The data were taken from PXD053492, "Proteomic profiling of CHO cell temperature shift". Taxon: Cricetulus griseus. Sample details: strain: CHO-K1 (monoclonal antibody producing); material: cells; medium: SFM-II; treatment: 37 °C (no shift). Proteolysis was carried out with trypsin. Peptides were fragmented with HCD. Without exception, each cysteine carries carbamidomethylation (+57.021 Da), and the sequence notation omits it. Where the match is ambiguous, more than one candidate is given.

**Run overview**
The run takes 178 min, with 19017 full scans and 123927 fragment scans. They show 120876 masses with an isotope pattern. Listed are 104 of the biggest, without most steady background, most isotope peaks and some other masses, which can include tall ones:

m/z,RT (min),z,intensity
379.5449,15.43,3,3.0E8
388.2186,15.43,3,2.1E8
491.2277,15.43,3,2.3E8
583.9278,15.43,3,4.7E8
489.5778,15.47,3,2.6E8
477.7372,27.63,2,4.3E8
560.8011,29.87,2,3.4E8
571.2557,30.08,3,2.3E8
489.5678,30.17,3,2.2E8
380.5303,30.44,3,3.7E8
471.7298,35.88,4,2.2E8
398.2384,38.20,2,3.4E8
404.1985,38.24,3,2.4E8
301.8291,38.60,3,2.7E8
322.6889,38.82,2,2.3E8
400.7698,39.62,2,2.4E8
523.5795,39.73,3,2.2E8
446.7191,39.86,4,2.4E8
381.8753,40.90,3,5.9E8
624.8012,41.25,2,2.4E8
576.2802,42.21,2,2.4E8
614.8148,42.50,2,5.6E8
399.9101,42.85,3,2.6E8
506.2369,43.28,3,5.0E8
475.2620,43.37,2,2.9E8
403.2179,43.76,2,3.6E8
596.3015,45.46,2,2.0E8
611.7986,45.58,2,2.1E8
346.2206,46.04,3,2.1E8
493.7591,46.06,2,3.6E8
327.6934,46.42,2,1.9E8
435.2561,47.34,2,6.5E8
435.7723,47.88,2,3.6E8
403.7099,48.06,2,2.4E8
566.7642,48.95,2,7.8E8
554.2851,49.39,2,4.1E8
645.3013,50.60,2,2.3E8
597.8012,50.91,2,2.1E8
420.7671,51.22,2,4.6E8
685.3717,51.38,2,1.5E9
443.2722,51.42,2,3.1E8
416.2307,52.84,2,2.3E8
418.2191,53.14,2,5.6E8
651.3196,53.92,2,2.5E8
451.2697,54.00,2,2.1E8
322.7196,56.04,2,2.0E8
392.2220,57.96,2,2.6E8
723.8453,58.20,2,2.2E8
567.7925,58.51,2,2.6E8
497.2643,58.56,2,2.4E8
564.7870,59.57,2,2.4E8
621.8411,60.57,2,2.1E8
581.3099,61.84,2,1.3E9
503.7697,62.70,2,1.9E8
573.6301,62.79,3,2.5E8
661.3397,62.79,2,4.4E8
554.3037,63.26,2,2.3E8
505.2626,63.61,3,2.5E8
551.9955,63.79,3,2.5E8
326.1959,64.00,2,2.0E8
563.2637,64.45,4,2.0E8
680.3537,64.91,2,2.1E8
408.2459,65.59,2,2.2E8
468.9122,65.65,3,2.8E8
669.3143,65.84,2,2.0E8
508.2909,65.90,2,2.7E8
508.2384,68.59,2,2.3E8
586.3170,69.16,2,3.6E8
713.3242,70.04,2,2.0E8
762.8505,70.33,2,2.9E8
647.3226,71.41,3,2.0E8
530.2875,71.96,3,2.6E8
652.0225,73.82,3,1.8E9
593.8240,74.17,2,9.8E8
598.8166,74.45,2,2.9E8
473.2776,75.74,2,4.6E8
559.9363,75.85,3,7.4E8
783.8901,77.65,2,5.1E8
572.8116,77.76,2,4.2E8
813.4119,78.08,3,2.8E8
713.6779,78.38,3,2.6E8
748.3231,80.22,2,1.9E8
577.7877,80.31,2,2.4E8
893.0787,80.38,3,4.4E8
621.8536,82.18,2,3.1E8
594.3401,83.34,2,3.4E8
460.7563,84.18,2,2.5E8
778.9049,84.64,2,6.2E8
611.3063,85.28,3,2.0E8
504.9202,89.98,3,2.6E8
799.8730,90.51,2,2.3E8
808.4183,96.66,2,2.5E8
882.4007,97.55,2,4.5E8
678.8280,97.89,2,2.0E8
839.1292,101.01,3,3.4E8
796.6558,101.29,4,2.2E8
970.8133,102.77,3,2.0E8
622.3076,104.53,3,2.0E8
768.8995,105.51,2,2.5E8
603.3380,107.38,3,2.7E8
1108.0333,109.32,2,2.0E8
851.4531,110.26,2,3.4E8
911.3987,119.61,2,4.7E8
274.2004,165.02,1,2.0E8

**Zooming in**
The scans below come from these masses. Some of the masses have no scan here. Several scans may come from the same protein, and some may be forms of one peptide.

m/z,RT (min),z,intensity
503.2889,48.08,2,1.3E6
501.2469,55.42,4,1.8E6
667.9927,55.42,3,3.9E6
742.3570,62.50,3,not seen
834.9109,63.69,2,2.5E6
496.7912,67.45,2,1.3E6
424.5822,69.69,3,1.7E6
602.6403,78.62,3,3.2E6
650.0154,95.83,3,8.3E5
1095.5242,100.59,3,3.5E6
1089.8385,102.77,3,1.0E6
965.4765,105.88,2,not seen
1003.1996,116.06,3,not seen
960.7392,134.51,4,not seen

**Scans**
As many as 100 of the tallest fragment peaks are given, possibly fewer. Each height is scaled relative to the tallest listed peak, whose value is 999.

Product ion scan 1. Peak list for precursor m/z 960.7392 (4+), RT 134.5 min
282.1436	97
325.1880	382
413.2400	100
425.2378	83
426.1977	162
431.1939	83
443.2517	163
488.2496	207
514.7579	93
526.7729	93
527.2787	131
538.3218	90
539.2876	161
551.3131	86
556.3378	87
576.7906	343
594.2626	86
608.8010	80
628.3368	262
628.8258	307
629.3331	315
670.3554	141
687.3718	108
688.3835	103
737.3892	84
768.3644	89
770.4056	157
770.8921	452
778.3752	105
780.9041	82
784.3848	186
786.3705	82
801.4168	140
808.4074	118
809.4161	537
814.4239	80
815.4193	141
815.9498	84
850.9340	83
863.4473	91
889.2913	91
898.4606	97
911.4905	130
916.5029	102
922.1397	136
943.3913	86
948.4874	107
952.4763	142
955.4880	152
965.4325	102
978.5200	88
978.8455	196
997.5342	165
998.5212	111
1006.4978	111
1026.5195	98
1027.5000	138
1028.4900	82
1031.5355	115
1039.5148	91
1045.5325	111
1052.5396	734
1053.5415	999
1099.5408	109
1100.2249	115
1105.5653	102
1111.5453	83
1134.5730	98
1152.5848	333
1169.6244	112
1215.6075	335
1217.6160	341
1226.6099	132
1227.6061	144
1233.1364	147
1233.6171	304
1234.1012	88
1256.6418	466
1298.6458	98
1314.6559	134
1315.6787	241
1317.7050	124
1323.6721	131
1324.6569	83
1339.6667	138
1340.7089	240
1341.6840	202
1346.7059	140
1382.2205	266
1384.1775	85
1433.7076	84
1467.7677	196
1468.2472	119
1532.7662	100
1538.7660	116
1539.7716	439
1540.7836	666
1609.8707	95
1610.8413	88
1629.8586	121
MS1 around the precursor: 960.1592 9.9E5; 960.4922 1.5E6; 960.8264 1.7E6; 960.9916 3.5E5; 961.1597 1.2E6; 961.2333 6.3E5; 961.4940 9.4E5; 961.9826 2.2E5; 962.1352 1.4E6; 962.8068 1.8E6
Hits:
* ALIDMYAEGIADLDEIVLHQPYIPQEEKEANLAK: highly likely, 90%
Peak assignments: b4 (413.2400), y6-NH3 (628.3368), y11++ (628.8258), y11++ M+1 (629.3331), b7 (778.3752), y14++ (815.4193), y26+++ (978.5200), y9 (1031.5355), y18-NH3++ (1045.5325), y29+++ (1099.5408), b22-NH3++ (1227.6061), y11 (1256.6418), y23++ (1346.7059), y24++ (1382.2205), y13 (1532.7662), y14 (1629.8586)
Probable second peptide in the scan: TVLELMNPEAQLPQVYPFAADLYQK (3+), giving b4 (443.2517), b6 (687.3718), b7 (801.4168), y8 (955.4880), y9 (1052.5396), y10 (1215.6075), b11 (1226.6099), y13 (1539.7716)

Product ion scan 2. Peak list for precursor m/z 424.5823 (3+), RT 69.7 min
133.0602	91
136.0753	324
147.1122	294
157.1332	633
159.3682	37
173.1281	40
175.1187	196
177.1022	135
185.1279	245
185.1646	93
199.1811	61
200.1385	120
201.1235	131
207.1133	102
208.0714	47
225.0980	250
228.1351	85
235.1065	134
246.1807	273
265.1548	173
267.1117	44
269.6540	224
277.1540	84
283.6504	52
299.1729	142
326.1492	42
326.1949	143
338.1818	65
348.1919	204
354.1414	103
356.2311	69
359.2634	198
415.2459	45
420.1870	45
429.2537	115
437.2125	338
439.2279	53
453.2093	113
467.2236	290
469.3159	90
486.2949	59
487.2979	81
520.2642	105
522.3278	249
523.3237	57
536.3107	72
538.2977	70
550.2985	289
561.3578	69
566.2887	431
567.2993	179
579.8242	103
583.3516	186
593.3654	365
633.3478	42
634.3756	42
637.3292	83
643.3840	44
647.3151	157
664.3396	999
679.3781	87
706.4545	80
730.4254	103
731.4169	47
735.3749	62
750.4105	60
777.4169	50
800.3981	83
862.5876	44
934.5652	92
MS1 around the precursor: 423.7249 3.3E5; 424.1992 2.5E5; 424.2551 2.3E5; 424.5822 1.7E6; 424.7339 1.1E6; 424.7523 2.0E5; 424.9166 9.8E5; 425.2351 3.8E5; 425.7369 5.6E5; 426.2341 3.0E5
Hits:
* ISHEVIAYLVK: almost certain, 99%
Peak assignments: immonium Y (136.0753), y1 (147.1122), a2 (173.1281), b2 (201.1235), y2 (246.1807), b5++ (283.6504), b3 (338.1818), internal-IAY (348.1919), internal-SHE (354.1414), y3 (359.2634), a4 (439.2279), internal-SHEV (453.2093), b4 (467.2236), y4 (522.3278), y9++ (536.3107), a5 (538.2977), b5 (566.2887), y10++ (579.8242), y5 (593.3654), b6 (679.3781), y6 (706.4545), b7 (750.4105), y8 (934.5652)
Probable second peptide in the scan: ALNIFDR (2+), giving y1 (175.1187), b2 (185.1279), b3 (299.1729), y3 (437.2125), y4 (550.2985), y5 (664.3396)

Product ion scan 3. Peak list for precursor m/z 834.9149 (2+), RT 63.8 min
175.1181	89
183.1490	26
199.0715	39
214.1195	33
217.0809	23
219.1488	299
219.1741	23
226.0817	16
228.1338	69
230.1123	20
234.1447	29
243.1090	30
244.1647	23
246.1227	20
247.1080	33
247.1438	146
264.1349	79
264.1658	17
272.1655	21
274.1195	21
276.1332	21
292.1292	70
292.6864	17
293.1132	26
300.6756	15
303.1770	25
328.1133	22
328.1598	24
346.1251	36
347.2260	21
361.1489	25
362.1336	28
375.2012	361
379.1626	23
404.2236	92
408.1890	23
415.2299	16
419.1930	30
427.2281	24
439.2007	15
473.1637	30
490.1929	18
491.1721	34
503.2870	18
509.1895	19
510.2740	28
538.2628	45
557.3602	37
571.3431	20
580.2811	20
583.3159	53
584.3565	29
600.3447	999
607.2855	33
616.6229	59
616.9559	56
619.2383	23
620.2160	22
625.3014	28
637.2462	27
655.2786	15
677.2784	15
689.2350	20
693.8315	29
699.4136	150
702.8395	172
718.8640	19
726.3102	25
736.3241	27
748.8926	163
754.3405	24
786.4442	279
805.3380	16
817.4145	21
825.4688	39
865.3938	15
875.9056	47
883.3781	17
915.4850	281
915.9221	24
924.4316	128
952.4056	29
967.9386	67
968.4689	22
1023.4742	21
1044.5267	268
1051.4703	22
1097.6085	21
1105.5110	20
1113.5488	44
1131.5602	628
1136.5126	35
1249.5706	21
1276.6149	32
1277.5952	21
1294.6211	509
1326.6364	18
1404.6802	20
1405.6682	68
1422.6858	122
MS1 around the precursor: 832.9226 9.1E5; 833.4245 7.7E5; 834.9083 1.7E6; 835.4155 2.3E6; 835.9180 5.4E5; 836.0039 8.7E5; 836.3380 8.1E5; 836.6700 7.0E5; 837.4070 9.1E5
Hits:
* FVQYSEESVPVTQR: almost certain, 99%
Peak assignments: y1 (175.1181), internal-SE-H2O (199.0715), internal-SE (217.0809), a2 (219.1488), internal-VQ (228.1338), internal-TQ (230.1123), b2 (247.1438), internal-QY-CO (264.1349), internal-QY (292.1292), y2 (303.1770), internal-SEE-H2O (328.1133), internal-SEE (346.1251), internal-QYS-H2O (361.1489), b3 (375.2012), internal-QYS (379.1626), y3 (404.2236), y4 (503.2870), internal-YSEE (509.1895), b4 (538.2628), y5-NH3 (583.3159), y5 (600.3447), b5-H2O (607.2855), b5 (625.3014), y6 (699.4136), y12-H2O++ (702.8395), b6-H2O (736.3241), b6 (754.3405), y7 (786.4442), b7 (883.3781), y8 (915.4850), b8-H2O (952.4056), y9 (1044.5267), b9-H2O (1051.4703), y10-H2O (1113.5488), y10 (1131.5602), y11-H2O (1276.6149), y11-NH3 (1277.5952), y11 (1294.6211), y12-H2O (1404.6802), y12-NH3 (1405.6682), y12 (1422.6858)

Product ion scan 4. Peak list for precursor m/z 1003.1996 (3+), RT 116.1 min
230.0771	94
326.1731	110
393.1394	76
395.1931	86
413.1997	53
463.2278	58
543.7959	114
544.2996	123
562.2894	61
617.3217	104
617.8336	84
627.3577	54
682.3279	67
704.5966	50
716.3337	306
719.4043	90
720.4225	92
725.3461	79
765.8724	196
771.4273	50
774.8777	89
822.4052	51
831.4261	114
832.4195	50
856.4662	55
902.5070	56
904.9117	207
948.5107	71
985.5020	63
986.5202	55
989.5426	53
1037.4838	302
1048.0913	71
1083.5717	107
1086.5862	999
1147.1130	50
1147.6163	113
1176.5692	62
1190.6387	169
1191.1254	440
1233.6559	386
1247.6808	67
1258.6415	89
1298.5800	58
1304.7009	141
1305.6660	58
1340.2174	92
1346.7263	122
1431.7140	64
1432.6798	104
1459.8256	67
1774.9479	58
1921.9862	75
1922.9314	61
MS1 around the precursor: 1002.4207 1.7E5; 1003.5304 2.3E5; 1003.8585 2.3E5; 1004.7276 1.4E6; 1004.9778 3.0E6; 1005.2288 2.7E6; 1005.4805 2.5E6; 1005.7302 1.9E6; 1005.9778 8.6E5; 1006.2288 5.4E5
Hits:
* NVLCVEHGQPVESVLLFPSGGLLVSSGGR: highly likely, 90%
Peak assignments: internal-PVE (326.1731), y5 (463.2278), y12++ (543.7959), y12++ M+1 (544.2996), y6 (562.2894), y13++ (617.3217), b13-H2O++ (716.3337), b13++ (725.3461), b14-H2O++ (765.8724), y8-NH3 (771.4273), b14++ (774.8777), b15-H2O++ (822.4052), b15++ (831.4261), y10 (902.5070), y11 (989.5426), b9 (1037.4838), y12 (1086.5862), y23++ (1147.1130), y23++ M+1 (1147.6163), y13 (1233.6559), y14 (1346.7263), b13-NH3 (1432.6798), y15 (1459.8256), b16 (1774.9479), b17 (1921.9862)

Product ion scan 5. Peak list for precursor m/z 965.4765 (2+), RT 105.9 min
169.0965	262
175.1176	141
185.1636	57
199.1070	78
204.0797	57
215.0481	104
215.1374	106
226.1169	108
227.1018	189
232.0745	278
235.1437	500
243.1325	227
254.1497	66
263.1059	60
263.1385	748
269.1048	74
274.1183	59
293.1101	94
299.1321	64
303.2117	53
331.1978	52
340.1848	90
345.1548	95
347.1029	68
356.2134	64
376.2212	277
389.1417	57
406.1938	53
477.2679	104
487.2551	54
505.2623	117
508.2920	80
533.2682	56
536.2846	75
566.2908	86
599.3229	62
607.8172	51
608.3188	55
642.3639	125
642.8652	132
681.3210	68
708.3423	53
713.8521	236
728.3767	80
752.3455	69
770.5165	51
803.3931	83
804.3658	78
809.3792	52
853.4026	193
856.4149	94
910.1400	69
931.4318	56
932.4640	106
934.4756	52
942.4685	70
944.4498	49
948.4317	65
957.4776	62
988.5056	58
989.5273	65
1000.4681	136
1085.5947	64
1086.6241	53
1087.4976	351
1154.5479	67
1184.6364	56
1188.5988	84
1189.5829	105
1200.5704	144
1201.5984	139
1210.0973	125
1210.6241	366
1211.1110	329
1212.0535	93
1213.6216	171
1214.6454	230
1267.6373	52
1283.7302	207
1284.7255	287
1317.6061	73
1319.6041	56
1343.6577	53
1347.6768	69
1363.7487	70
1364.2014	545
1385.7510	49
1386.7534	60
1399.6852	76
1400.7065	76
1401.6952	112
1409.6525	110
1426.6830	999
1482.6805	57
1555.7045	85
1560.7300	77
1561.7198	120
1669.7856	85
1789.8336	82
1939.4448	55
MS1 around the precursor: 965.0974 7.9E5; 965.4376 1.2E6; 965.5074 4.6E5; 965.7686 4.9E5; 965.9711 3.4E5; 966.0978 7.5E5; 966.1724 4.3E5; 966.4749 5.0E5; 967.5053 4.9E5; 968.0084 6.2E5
Hits: unassigned
A peptide near this m/z would explain some peaks: YVLEPEISFTADNSFAK (2+), giving b2 (263.1385), b3 (376.2212), b4 (505.2623), y5 (566.2908), y6 (681.3210), y8 (853.4026), y9 (1000.4681), y13 (1426.6830)

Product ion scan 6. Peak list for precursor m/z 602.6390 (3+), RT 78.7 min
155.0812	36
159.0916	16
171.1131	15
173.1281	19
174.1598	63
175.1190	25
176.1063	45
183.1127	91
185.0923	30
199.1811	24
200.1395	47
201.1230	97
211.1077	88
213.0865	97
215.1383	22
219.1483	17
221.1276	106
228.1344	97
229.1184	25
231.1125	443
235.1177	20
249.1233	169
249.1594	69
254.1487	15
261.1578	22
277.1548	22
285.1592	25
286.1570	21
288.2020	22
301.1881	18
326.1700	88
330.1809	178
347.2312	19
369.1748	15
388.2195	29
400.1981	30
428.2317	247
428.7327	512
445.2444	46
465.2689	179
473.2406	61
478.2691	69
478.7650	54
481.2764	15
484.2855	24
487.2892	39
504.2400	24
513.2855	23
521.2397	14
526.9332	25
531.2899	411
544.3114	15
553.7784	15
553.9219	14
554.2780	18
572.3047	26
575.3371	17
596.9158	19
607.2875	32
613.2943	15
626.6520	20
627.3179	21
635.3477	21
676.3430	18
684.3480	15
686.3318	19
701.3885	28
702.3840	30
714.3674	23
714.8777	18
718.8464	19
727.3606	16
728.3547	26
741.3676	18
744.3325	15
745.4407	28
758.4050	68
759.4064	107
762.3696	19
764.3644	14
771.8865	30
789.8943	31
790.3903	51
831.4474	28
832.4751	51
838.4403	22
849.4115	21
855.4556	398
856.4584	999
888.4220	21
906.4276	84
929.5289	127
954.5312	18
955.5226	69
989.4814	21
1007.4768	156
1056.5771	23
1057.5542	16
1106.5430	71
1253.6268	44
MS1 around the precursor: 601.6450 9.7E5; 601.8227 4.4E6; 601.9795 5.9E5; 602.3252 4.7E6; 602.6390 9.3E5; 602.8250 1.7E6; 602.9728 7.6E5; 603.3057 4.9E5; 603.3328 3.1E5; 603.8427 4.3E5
Hits:
* LNPDLFVTGSYDHTVK: highly likely, 90%
Peak assignments: a2 (200.1395), b2-NH3 (211.1077), b2 (228.1344), y3 (347.2312), y4 (484.2855), y9++ (504.2400), y14+++ (526.9332), y10++ (553.7784), y10++ M+1 (554.2780), y11++ (627.3179), y13++ (741.3676), y6 (762.3696), y14++ (789.8943), y14++ M+1 (790.3903), y7 (849.4115), y8-H2O (888.4220), y8 (906.4276), y9-H2O (989.4814), y9 (1007.4768), y10 (1106.5430), y11 (1253.6268)
Probable second peptide in the scan: LYPSAVLDTVK (2+), giving b2 (277.1548), y5 (575.3371), y7 (745.4407), y8 (832.4751), y9 (929.5289)

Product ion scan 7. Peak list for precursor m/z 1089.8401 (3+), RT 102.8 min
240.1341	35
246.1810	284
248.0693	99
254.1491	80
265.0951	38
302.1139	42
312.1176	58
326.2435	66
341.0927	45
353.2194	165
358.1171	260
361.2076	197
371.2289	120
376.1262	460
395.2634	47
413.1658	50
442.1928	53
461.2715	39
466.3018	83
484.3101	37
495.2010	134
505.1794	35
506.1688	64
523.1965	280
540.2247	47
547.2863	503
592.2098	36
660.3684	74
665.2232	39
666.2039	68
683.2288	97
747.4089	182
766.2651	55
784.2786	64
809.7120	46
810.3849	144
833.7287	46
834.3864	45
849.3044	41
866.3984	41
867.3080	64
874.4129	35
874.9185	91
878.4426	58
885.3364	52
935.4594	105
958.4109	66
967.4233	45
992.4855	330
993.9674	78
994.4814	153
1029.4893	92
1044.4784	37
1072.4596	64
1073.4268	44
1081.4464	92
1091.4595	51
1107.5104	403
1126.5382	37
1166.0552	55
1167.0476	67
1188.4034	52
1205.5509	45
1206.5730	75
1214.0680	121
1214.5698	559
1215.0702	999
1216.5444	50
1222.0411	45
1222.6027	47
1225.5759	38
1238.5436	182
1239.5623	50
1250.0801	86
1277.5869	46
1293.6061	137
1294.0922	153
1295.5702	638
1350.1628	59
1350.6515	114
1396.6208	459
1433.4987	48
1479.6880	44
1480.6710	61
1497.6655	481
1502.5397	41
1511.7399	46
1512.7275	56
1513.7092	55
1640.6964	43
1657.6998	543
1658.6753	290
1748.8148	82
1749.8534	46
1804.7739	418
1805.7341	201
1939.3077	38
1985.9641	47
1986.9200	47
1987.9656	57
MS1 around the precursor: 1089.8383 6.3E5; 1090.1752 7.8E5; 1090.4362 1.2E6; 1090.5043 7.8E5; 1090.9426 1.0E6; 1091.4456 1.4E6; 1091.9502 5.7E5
Hits:
* CSQFCTTGMDGGMSIWDVKSLESALKDLK selected as M+3: more likely than not, 80%
Peak assignments: b2 (248.0693), b3-H2O (358.1171), b3 (376.1262), a4 (495.2010), b4-H2O (505.1794), b4-NH3 (506.1688), b4 (523.1965), b5-H2O (665.2232), b5-NH3 (666.2039), b5 (683.2288), b6-H2O (766.2651), b6 (784.2786), b7-H2O (867.3080), b7 (885.3364), b19++ (1081.4464), b10 (1188.4034), b13 (1433.4987), b14-H2O (1502.5397)

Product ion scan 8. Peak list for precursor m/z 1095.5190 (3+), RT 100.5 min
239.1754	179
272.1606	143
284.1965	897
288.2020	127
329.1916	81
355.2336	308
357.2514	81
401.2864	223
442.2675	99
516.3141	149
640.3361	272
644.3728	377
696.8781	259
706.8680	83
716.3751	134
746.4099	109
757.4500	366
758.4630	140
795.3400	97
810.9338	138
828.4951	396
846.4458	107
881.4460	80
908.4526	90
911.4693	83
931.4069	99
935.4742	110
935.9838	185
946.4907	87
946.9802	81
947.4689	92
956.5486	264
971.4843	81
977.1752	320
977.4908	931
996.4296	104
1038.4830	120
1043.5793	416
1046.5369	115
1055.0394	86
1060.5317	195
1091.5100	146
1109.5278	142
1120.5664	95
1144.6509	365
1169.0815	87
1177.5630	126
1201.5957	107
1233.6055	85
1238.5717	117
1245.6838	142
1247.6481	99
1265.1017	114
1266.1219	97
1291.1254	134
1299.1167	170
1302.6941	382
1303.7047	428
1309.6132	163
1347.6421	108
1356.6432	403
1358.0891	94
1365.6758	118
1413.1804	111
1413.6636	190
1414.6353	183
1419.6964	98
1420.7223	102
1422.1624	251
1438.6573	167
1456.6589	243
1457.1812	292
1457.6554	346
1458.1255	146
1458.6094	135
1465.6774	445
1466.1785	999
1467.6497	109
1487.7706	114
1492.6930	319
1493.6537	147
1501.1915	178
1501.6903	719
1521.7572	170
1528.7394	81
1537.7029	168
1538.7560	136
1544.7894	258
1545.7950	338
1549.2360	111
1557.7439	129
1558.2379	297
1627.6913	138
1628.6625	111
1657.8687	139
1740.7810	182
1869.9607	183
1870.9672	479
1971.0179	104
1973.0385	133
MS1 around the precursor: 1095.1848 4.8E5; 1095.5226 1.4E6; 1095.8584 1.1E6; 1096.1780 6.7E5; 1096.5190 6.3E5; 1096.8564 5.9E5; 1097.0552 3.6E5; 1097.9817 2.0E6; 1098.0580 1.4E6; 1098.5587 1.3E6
Hits:
* AVLASMDNENMHTPDIGGQ(deam)GTTSQAIQDIIR: about even, 60%
* AVLASMDNEN(deam)MHTPDIGGQGTTSQAIQDIIR: less likely, 15%
Peak assignments (first sequence): internal-LAS (272.1606), b3 (284.1965), y2 (288.2020), b4 (355.2336), y3 (401.2864), b5 (442.2675), y4 (516.3141), y5 (644.3728), y13++ (716.3751), y6 (757.4500), y7 (828.4951), b9 (931.4069), y18++ (935.9838), y8 (956.5486), y19-H2O++ (977.4908), y9 (1043.5793), y20-NH3++ (1046.5369), y20++ (1055.0394), y21++ (1120.5664), y10 (1144.6509), y22-NH3++ (1169.0815), y22++ (1177.5630), y23-NH3++ (1233.6055), y11 (1245.6838), y24++ (1299.1167), y12 (1302.6941), y12 M+1 (1303.7047), y25-H2O++ (1347.6421), y25++ (1356.6432), y26-NH3++ (1413.6636), b13 (1414.6353), y26++ (1422.1624), y27-H2O++ (1456.6589), y27-NH3++ (1457.1812), y27++ (1465.6774), y27++ M+1 (1466.1785), y28-NH3++ (1492.6930), b14-H2O (1493.6537), y28++ (1501.1915), y15-NH3 (1528.7394), y15 (1545.7950), y29-NH3++ (1549.2360), y29++ (1557.7439), y29++ M+1 (1558.2379), y18 (1870.9672)

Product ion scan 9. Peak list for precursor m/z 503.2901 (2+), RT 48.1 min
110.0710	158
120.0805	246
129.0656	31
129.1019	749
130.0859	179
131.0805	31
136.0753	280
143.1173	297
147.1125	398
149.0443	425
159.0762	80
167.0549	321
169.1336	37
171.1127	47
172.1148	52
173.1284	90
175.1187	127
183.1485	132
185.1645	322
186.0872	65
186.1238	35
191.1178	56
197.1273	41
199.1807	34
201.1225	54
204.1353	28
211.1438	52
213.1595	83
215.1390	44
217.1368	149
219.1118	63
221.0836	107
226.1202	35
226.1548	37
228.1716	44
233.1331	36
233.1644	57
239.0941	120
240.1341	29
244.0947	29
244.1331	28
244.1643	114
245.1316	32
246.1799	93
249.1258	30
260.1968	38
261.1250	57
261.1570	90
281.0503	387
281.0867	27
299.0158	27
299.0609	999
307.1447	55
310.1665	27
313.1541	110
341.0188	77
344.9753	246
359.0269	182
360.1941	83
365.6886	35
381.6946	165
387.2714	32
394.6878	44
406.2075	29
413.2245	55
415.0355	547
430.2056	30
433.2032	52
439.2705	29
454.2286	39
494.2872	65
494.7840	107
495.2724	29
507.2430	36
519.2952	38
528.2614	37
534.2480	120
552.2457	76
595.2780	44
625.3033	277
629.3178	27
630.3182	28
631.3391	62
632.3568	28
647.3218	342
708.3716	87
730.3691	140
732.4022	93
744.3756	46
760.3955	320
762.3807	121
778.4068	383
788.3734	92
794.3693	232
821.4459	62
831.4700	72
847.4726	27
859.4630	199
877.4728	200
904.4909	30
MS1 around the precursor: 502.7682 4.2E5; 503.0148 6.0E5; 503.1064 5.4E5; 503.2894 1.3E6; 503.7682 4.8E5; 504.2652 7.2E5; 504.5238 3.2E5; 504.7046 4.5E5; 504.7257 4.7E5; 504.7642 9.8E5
Hits:
* KVFEDIVR: almost certain, 99%
Peak assignments: immonium F (120.0805), y1 (175.1187), b2-NH3 (211.1438), b2 (228.1716), b4-NH3++ (244.1331), y3 (387.2714), parent-H2O++ (494.2872), parent-NH3++ (494.7840), y5 (631.3391), b6 (732.4022), y6-H2O (760.3955), y6 (778.4068), b7 (831.4700), y7-H2O (859.4630), y7 (877.4728)

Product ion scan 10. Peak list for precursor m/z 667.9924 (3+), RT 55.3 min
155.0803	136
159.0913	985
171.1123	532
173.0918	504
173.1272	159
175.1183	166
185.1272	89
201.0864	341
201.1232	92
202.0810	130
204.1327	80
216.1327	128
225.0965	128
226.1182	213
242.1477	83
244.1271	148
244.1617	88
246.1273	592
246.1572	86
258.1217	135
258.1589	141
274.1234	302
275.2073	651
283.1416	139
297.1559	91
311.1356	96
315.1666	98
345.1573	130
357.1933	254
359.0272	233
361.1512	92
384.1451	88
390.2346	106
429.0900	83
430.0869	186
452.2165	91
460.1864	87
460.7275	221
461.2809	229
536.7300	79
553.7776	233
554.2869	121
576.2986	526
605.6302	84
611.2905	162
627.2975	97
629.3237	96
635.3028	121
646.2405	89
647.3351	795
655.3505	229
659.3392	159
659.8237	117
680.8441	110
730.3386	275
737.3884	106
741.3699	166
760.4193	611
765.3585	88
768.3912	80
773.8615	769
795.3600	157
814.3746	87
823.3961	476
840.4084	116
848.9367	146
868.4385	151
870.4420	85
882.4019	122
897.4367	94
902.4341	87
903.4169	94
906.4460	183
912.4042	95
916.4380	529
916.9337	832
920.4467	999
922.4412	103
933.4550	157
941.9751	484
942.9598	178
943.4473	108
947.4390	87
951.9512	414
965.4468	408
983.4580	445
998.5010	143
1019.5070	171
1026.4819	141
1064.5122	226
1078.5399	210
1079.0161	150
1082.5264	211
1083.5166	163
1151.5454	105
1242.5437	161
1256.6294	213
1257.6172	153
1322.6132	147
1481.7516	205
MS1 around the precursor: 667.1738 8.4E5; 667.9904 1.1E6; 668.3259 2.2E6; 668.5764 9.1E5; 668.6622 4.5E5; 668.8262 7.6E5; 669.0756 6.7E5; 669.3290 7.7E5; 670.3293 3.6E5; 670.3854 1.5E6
Hits:
* VAWVSHDSTVCLADADKK: almost certain, 99%
Peak assignments: immonium W (159.0913), b2 (171.1123), internal-TV-CO (173.1272), internal-LA (185.1272), internal-TV (201.1232), internal-DK-CO (216.1327), internal-SH (225.0965), internal-DK (244.1271), internal-CL-CO (246.1273), internal-AW (258.1217), internal-CL (274.1234), y2 (275.2073), y6-H2O++ (315.1666), internal-CLA (345.1573), b3 (357.1933), internal-TVC (361.1512), y3 (390.2346), y8-NH3++ (452.2165), internal-CLAD (460.1864), y8++ (460.7275), y5 (576.2986), y16+++ (611.2905), y6-H2O (629.3237), y6 (647.3351), y13++ (730.3386), y7 (760.4193), y14++ (773.8615), y15++ (823.3961), b8 (882.4019), y8-H2O (902.4341), y8-NH3 (903.4169), y16++ (916.4380), y16++ M+1 (916.9337), y8 (920.4467), y17-NH3++ (943.4473), y17++ (951.9512), b9-H2O (965.4468), b9 (983.4580), y9 (1019.5070), b10-H2O (1064.5122), b10 (1082.5264), b11 (1242.5437), y12 (1322.6132)

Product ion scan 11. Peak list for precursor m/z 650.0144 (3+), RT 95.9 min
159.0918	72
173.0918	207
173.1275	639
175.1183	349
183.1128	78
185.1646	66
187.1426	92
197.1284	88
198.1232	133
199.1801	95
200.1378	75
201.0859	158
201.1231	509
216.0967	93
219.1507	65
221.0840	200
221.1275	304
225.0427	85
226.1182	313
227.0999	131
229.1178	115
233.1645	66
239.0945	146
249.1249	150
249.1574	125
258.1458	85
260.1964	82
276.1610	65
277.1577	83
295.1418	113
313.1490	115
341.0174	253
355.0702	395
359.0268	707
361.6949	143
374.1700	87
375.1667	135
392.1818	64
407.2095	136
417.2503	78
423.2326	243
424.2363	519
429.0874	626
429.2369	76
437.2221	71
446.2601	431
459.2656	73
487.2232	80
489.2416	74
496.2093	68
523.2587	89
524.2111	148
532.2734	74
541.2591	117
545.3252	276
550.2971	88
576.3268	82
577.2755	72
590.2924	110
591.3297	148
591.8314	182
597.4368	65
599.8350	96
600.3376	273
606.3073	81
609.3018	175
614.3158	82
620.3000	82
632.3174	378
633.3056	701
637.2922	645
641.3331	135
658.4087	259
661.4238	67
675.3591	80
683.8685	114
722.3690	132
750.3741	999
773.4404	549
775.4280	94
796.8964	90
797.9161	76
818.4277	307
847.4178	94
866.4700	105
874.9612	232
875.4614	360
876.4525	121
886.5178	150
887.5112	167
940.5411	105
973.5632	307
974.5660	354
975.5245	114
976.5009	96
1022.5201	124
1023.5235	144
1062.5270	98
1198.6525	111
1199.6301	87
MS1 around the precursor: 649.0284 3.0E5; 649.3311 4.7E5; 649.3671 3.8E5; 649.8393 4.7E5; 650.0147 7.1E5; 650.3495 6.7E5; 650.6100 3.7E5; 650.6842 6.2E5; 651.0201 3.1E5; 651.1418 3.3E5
Hits:
* AEEGHLIPQSLDLVGLEK: almost certain, 99%
Peak assignments: a2 (173.0918), b2 (201.0859), y2-H2O (258.1458), internal-PQS (313.1490), y4-NH3 (429.2369), y4 (446.2601), a5 (496.2093), b10-NH3++ (523.2587), b5 (524.2111), internal-PQSLD (541.2591), y5 (545.3252), y11-NH3++ (591.3297), y11-NH3++ M+1 (591.8314), y11++ (599.8350), b6 (637.2922), y6 (658.4087), b7 (750.3741), y7 (773.4404), b8 (847.4178), y8 (886.5178), y9 (973.5632), y9 M+1 (974.5660), b10 (1062.5270), y11 (1198.6525)

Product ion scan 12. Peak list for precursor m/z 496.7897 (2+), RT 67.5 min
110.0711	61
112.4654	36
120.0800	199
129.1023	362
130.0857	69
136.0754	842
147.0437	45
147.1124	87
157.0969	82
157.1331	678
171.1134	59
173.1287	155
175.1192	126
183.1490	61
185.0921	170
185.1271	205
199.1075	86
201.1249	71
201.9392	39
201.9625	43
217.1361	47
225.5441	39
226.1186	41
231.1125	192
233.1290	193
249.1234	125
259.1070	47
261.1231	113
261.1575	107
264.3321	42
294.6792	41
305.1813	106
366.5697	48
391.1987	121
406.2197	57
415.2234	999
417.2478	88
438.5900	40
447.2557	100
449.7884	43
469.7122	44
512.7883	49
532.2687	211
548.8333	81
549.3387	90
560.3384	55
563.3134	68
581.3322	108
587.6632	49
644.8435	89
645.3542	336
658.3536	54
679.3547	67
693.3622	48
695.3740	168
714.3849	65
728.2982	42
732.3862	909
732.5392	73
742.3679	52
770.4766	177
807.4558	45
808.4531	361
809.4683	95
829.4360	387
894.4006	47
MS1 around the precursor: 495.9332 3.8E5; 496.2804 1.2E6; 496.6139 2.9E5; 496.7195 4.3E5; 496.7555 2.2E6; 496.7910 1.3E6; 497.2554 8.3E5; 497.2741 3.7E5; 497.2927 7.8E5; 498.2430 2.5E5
Hits:
* AILNYIASK: almost certain, 98%
Peak assignments: y1-H2O (129.1023), y1-NH3 (130.0857), immonium Y (136.0754), y1 (147.1124), a2 (157.1331), b2 (185.1271), y4-NH3++ (201.1249), y3 (305.1813), internal-LNY (391.1987), y5-H2O (563.3134), y5 (581.3322), y6 (695.3740), y7 (808.4531), b8-NH3 (829.4360)
Probable second peptide in the scan: YPSLDLER (2+), giving y1 (175.1192), b2 (261.1231), y3 (417.2478), y4 (532.2687), y5 (645.3542), y6 (732.3862)

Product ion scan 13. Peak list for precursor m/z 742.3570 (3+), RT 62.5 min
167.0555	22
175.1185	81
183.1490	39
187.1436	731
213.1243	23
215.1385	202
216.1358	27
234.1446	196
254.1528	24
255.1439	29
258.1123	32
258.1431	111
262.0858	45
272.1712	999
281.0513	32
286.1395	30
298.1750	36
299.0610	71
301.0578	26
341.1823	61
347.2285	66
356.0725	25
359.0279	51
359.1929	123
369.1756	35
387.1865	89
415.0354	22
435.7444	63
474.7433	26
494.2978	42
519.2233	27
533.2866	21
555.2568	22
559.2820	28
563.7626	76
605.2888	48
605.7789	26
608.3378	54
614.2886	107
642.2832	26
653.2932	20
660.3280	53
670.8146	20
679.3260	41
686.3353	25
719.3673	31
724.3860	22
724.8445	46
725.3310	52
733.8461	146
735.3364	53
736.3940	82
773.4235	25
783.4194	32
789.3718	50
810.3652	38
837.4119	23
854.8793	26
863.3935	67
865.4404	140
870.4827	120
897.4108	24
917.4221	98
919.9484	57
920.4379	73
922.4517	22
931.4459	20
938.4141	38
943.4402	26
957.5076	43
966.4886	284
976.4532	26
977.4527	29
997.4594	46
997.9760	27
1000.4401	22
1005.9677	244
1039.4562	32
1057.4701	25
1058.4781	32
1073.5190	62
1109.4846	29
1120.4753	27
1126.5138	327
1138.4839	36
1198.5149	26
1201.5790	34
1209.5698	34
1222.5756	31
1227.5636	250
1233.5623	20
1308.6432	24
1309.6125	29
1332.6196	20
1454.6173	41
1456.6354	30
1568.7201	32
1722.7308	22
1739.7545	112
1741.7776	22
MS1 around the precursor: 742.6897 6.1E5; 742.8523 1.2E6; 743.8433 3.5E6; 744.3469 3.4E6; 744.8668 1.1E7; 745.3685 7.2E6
Hits:
* TLGDIGAQHMQGVQETATDPR: almost certain, 99%
Peak assignments: y1 (175.1185), a2 (187.1436), b2 (215.1385), b3-H2O (254.1528), y2-NH3 (255.1439), y2 (272.1712), internal-LGD (286.1395), a4 (359.1929), b4-H2O (369.1756), b4 (387.1865), y5 (559.2820), b12++ (605.2888), y6 (660.3280), y13++ (735.3364), y7 (789.3718), y16-NH3++ (854.8793), y16++ (863.3935), y8 (917.4221), b19++ (977.4527), y19-NH3++ (997.4594), y19++ (1005.9677), y10 (1073.5190), y11 (1201.5790), b12 (1209.5698), b13 (1308.6432), y12 (1332.6196)
Probable second peptide in the scan: GAQADHFTQTPLSPGSQVQVR (3+), giving y7 (773.4235), y8 (870.4827), y9 (957.5076), b10 (1057.4701)

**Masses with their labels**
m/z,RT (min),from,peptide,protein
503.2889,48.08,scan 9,KVFEDIVR,Ocrl
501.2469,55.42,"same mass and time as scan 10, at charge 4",VAWVSHDSTVCLADADKK,Arpc1b
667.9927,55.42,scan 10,VAWVSHDSTVCLADADKK,Arpc1b
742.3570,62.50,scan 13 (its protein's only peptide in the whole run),TLGDIGAQHMQGVQETATDPR,Hyccin (G3HVX0) (rests on one peptide)
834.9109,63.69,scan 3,FVQYSEESVPVTQR,Smim26
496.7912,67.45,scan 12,AILNYIASK,Glutathione S-transferase (A0A8C2QK40)
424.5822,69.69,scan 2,ISHEVIAYLVK,Replication factor C subunit 4 (A0A061I5N6)
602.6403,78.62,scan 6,LNPDLFVTGSYDHTVK,U3 small nucleolar RNA-associated protein 15 homolog (A0A8C2M625)
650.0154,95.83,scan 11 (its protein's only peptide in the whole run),AEEGHLIPQSLDLVGLEK,Tdp2 (rests on one peptide)
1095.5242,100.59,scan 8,AVLASMDNENMHTPDIGGQ(deam)GTTSQAIQDIIR (uncertain),"Idh3g, if the peptide is right"
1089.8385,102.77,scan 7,CSQFCTTGMDGGMSIWDVKSLESALKDLK selected as M+3 (uncertain),"Arpc1b, if the peptide is right"
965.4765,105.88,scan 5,no label,-
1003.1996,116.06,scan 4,NVLCVEHGQPVESVLLFPSGGLLVSSGGR,U3 small nucleolar RNA-associated protein 15 homolog (A0A8C2M625)
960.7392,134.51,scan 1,ALIDMYAEGIADLDEIVLHQPYIPQEEKEANLAK,Glutathione S-transferase (A0A8C2QK40)

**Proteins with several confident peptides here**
- Scans 1 and 12: 2 peptides of Glutathione S-transferase (A0A8C2QK40). These scans cover residues 70-78 and 90-123 of its 221 residues.
- Scans 4 and 6: 2 peptides of U3 small nucleolar RNA-associated protein 15 homolog (LOC100755487, A0A8C2M625). These scans cover residues 175-190 and 199-227 of its 527 residues.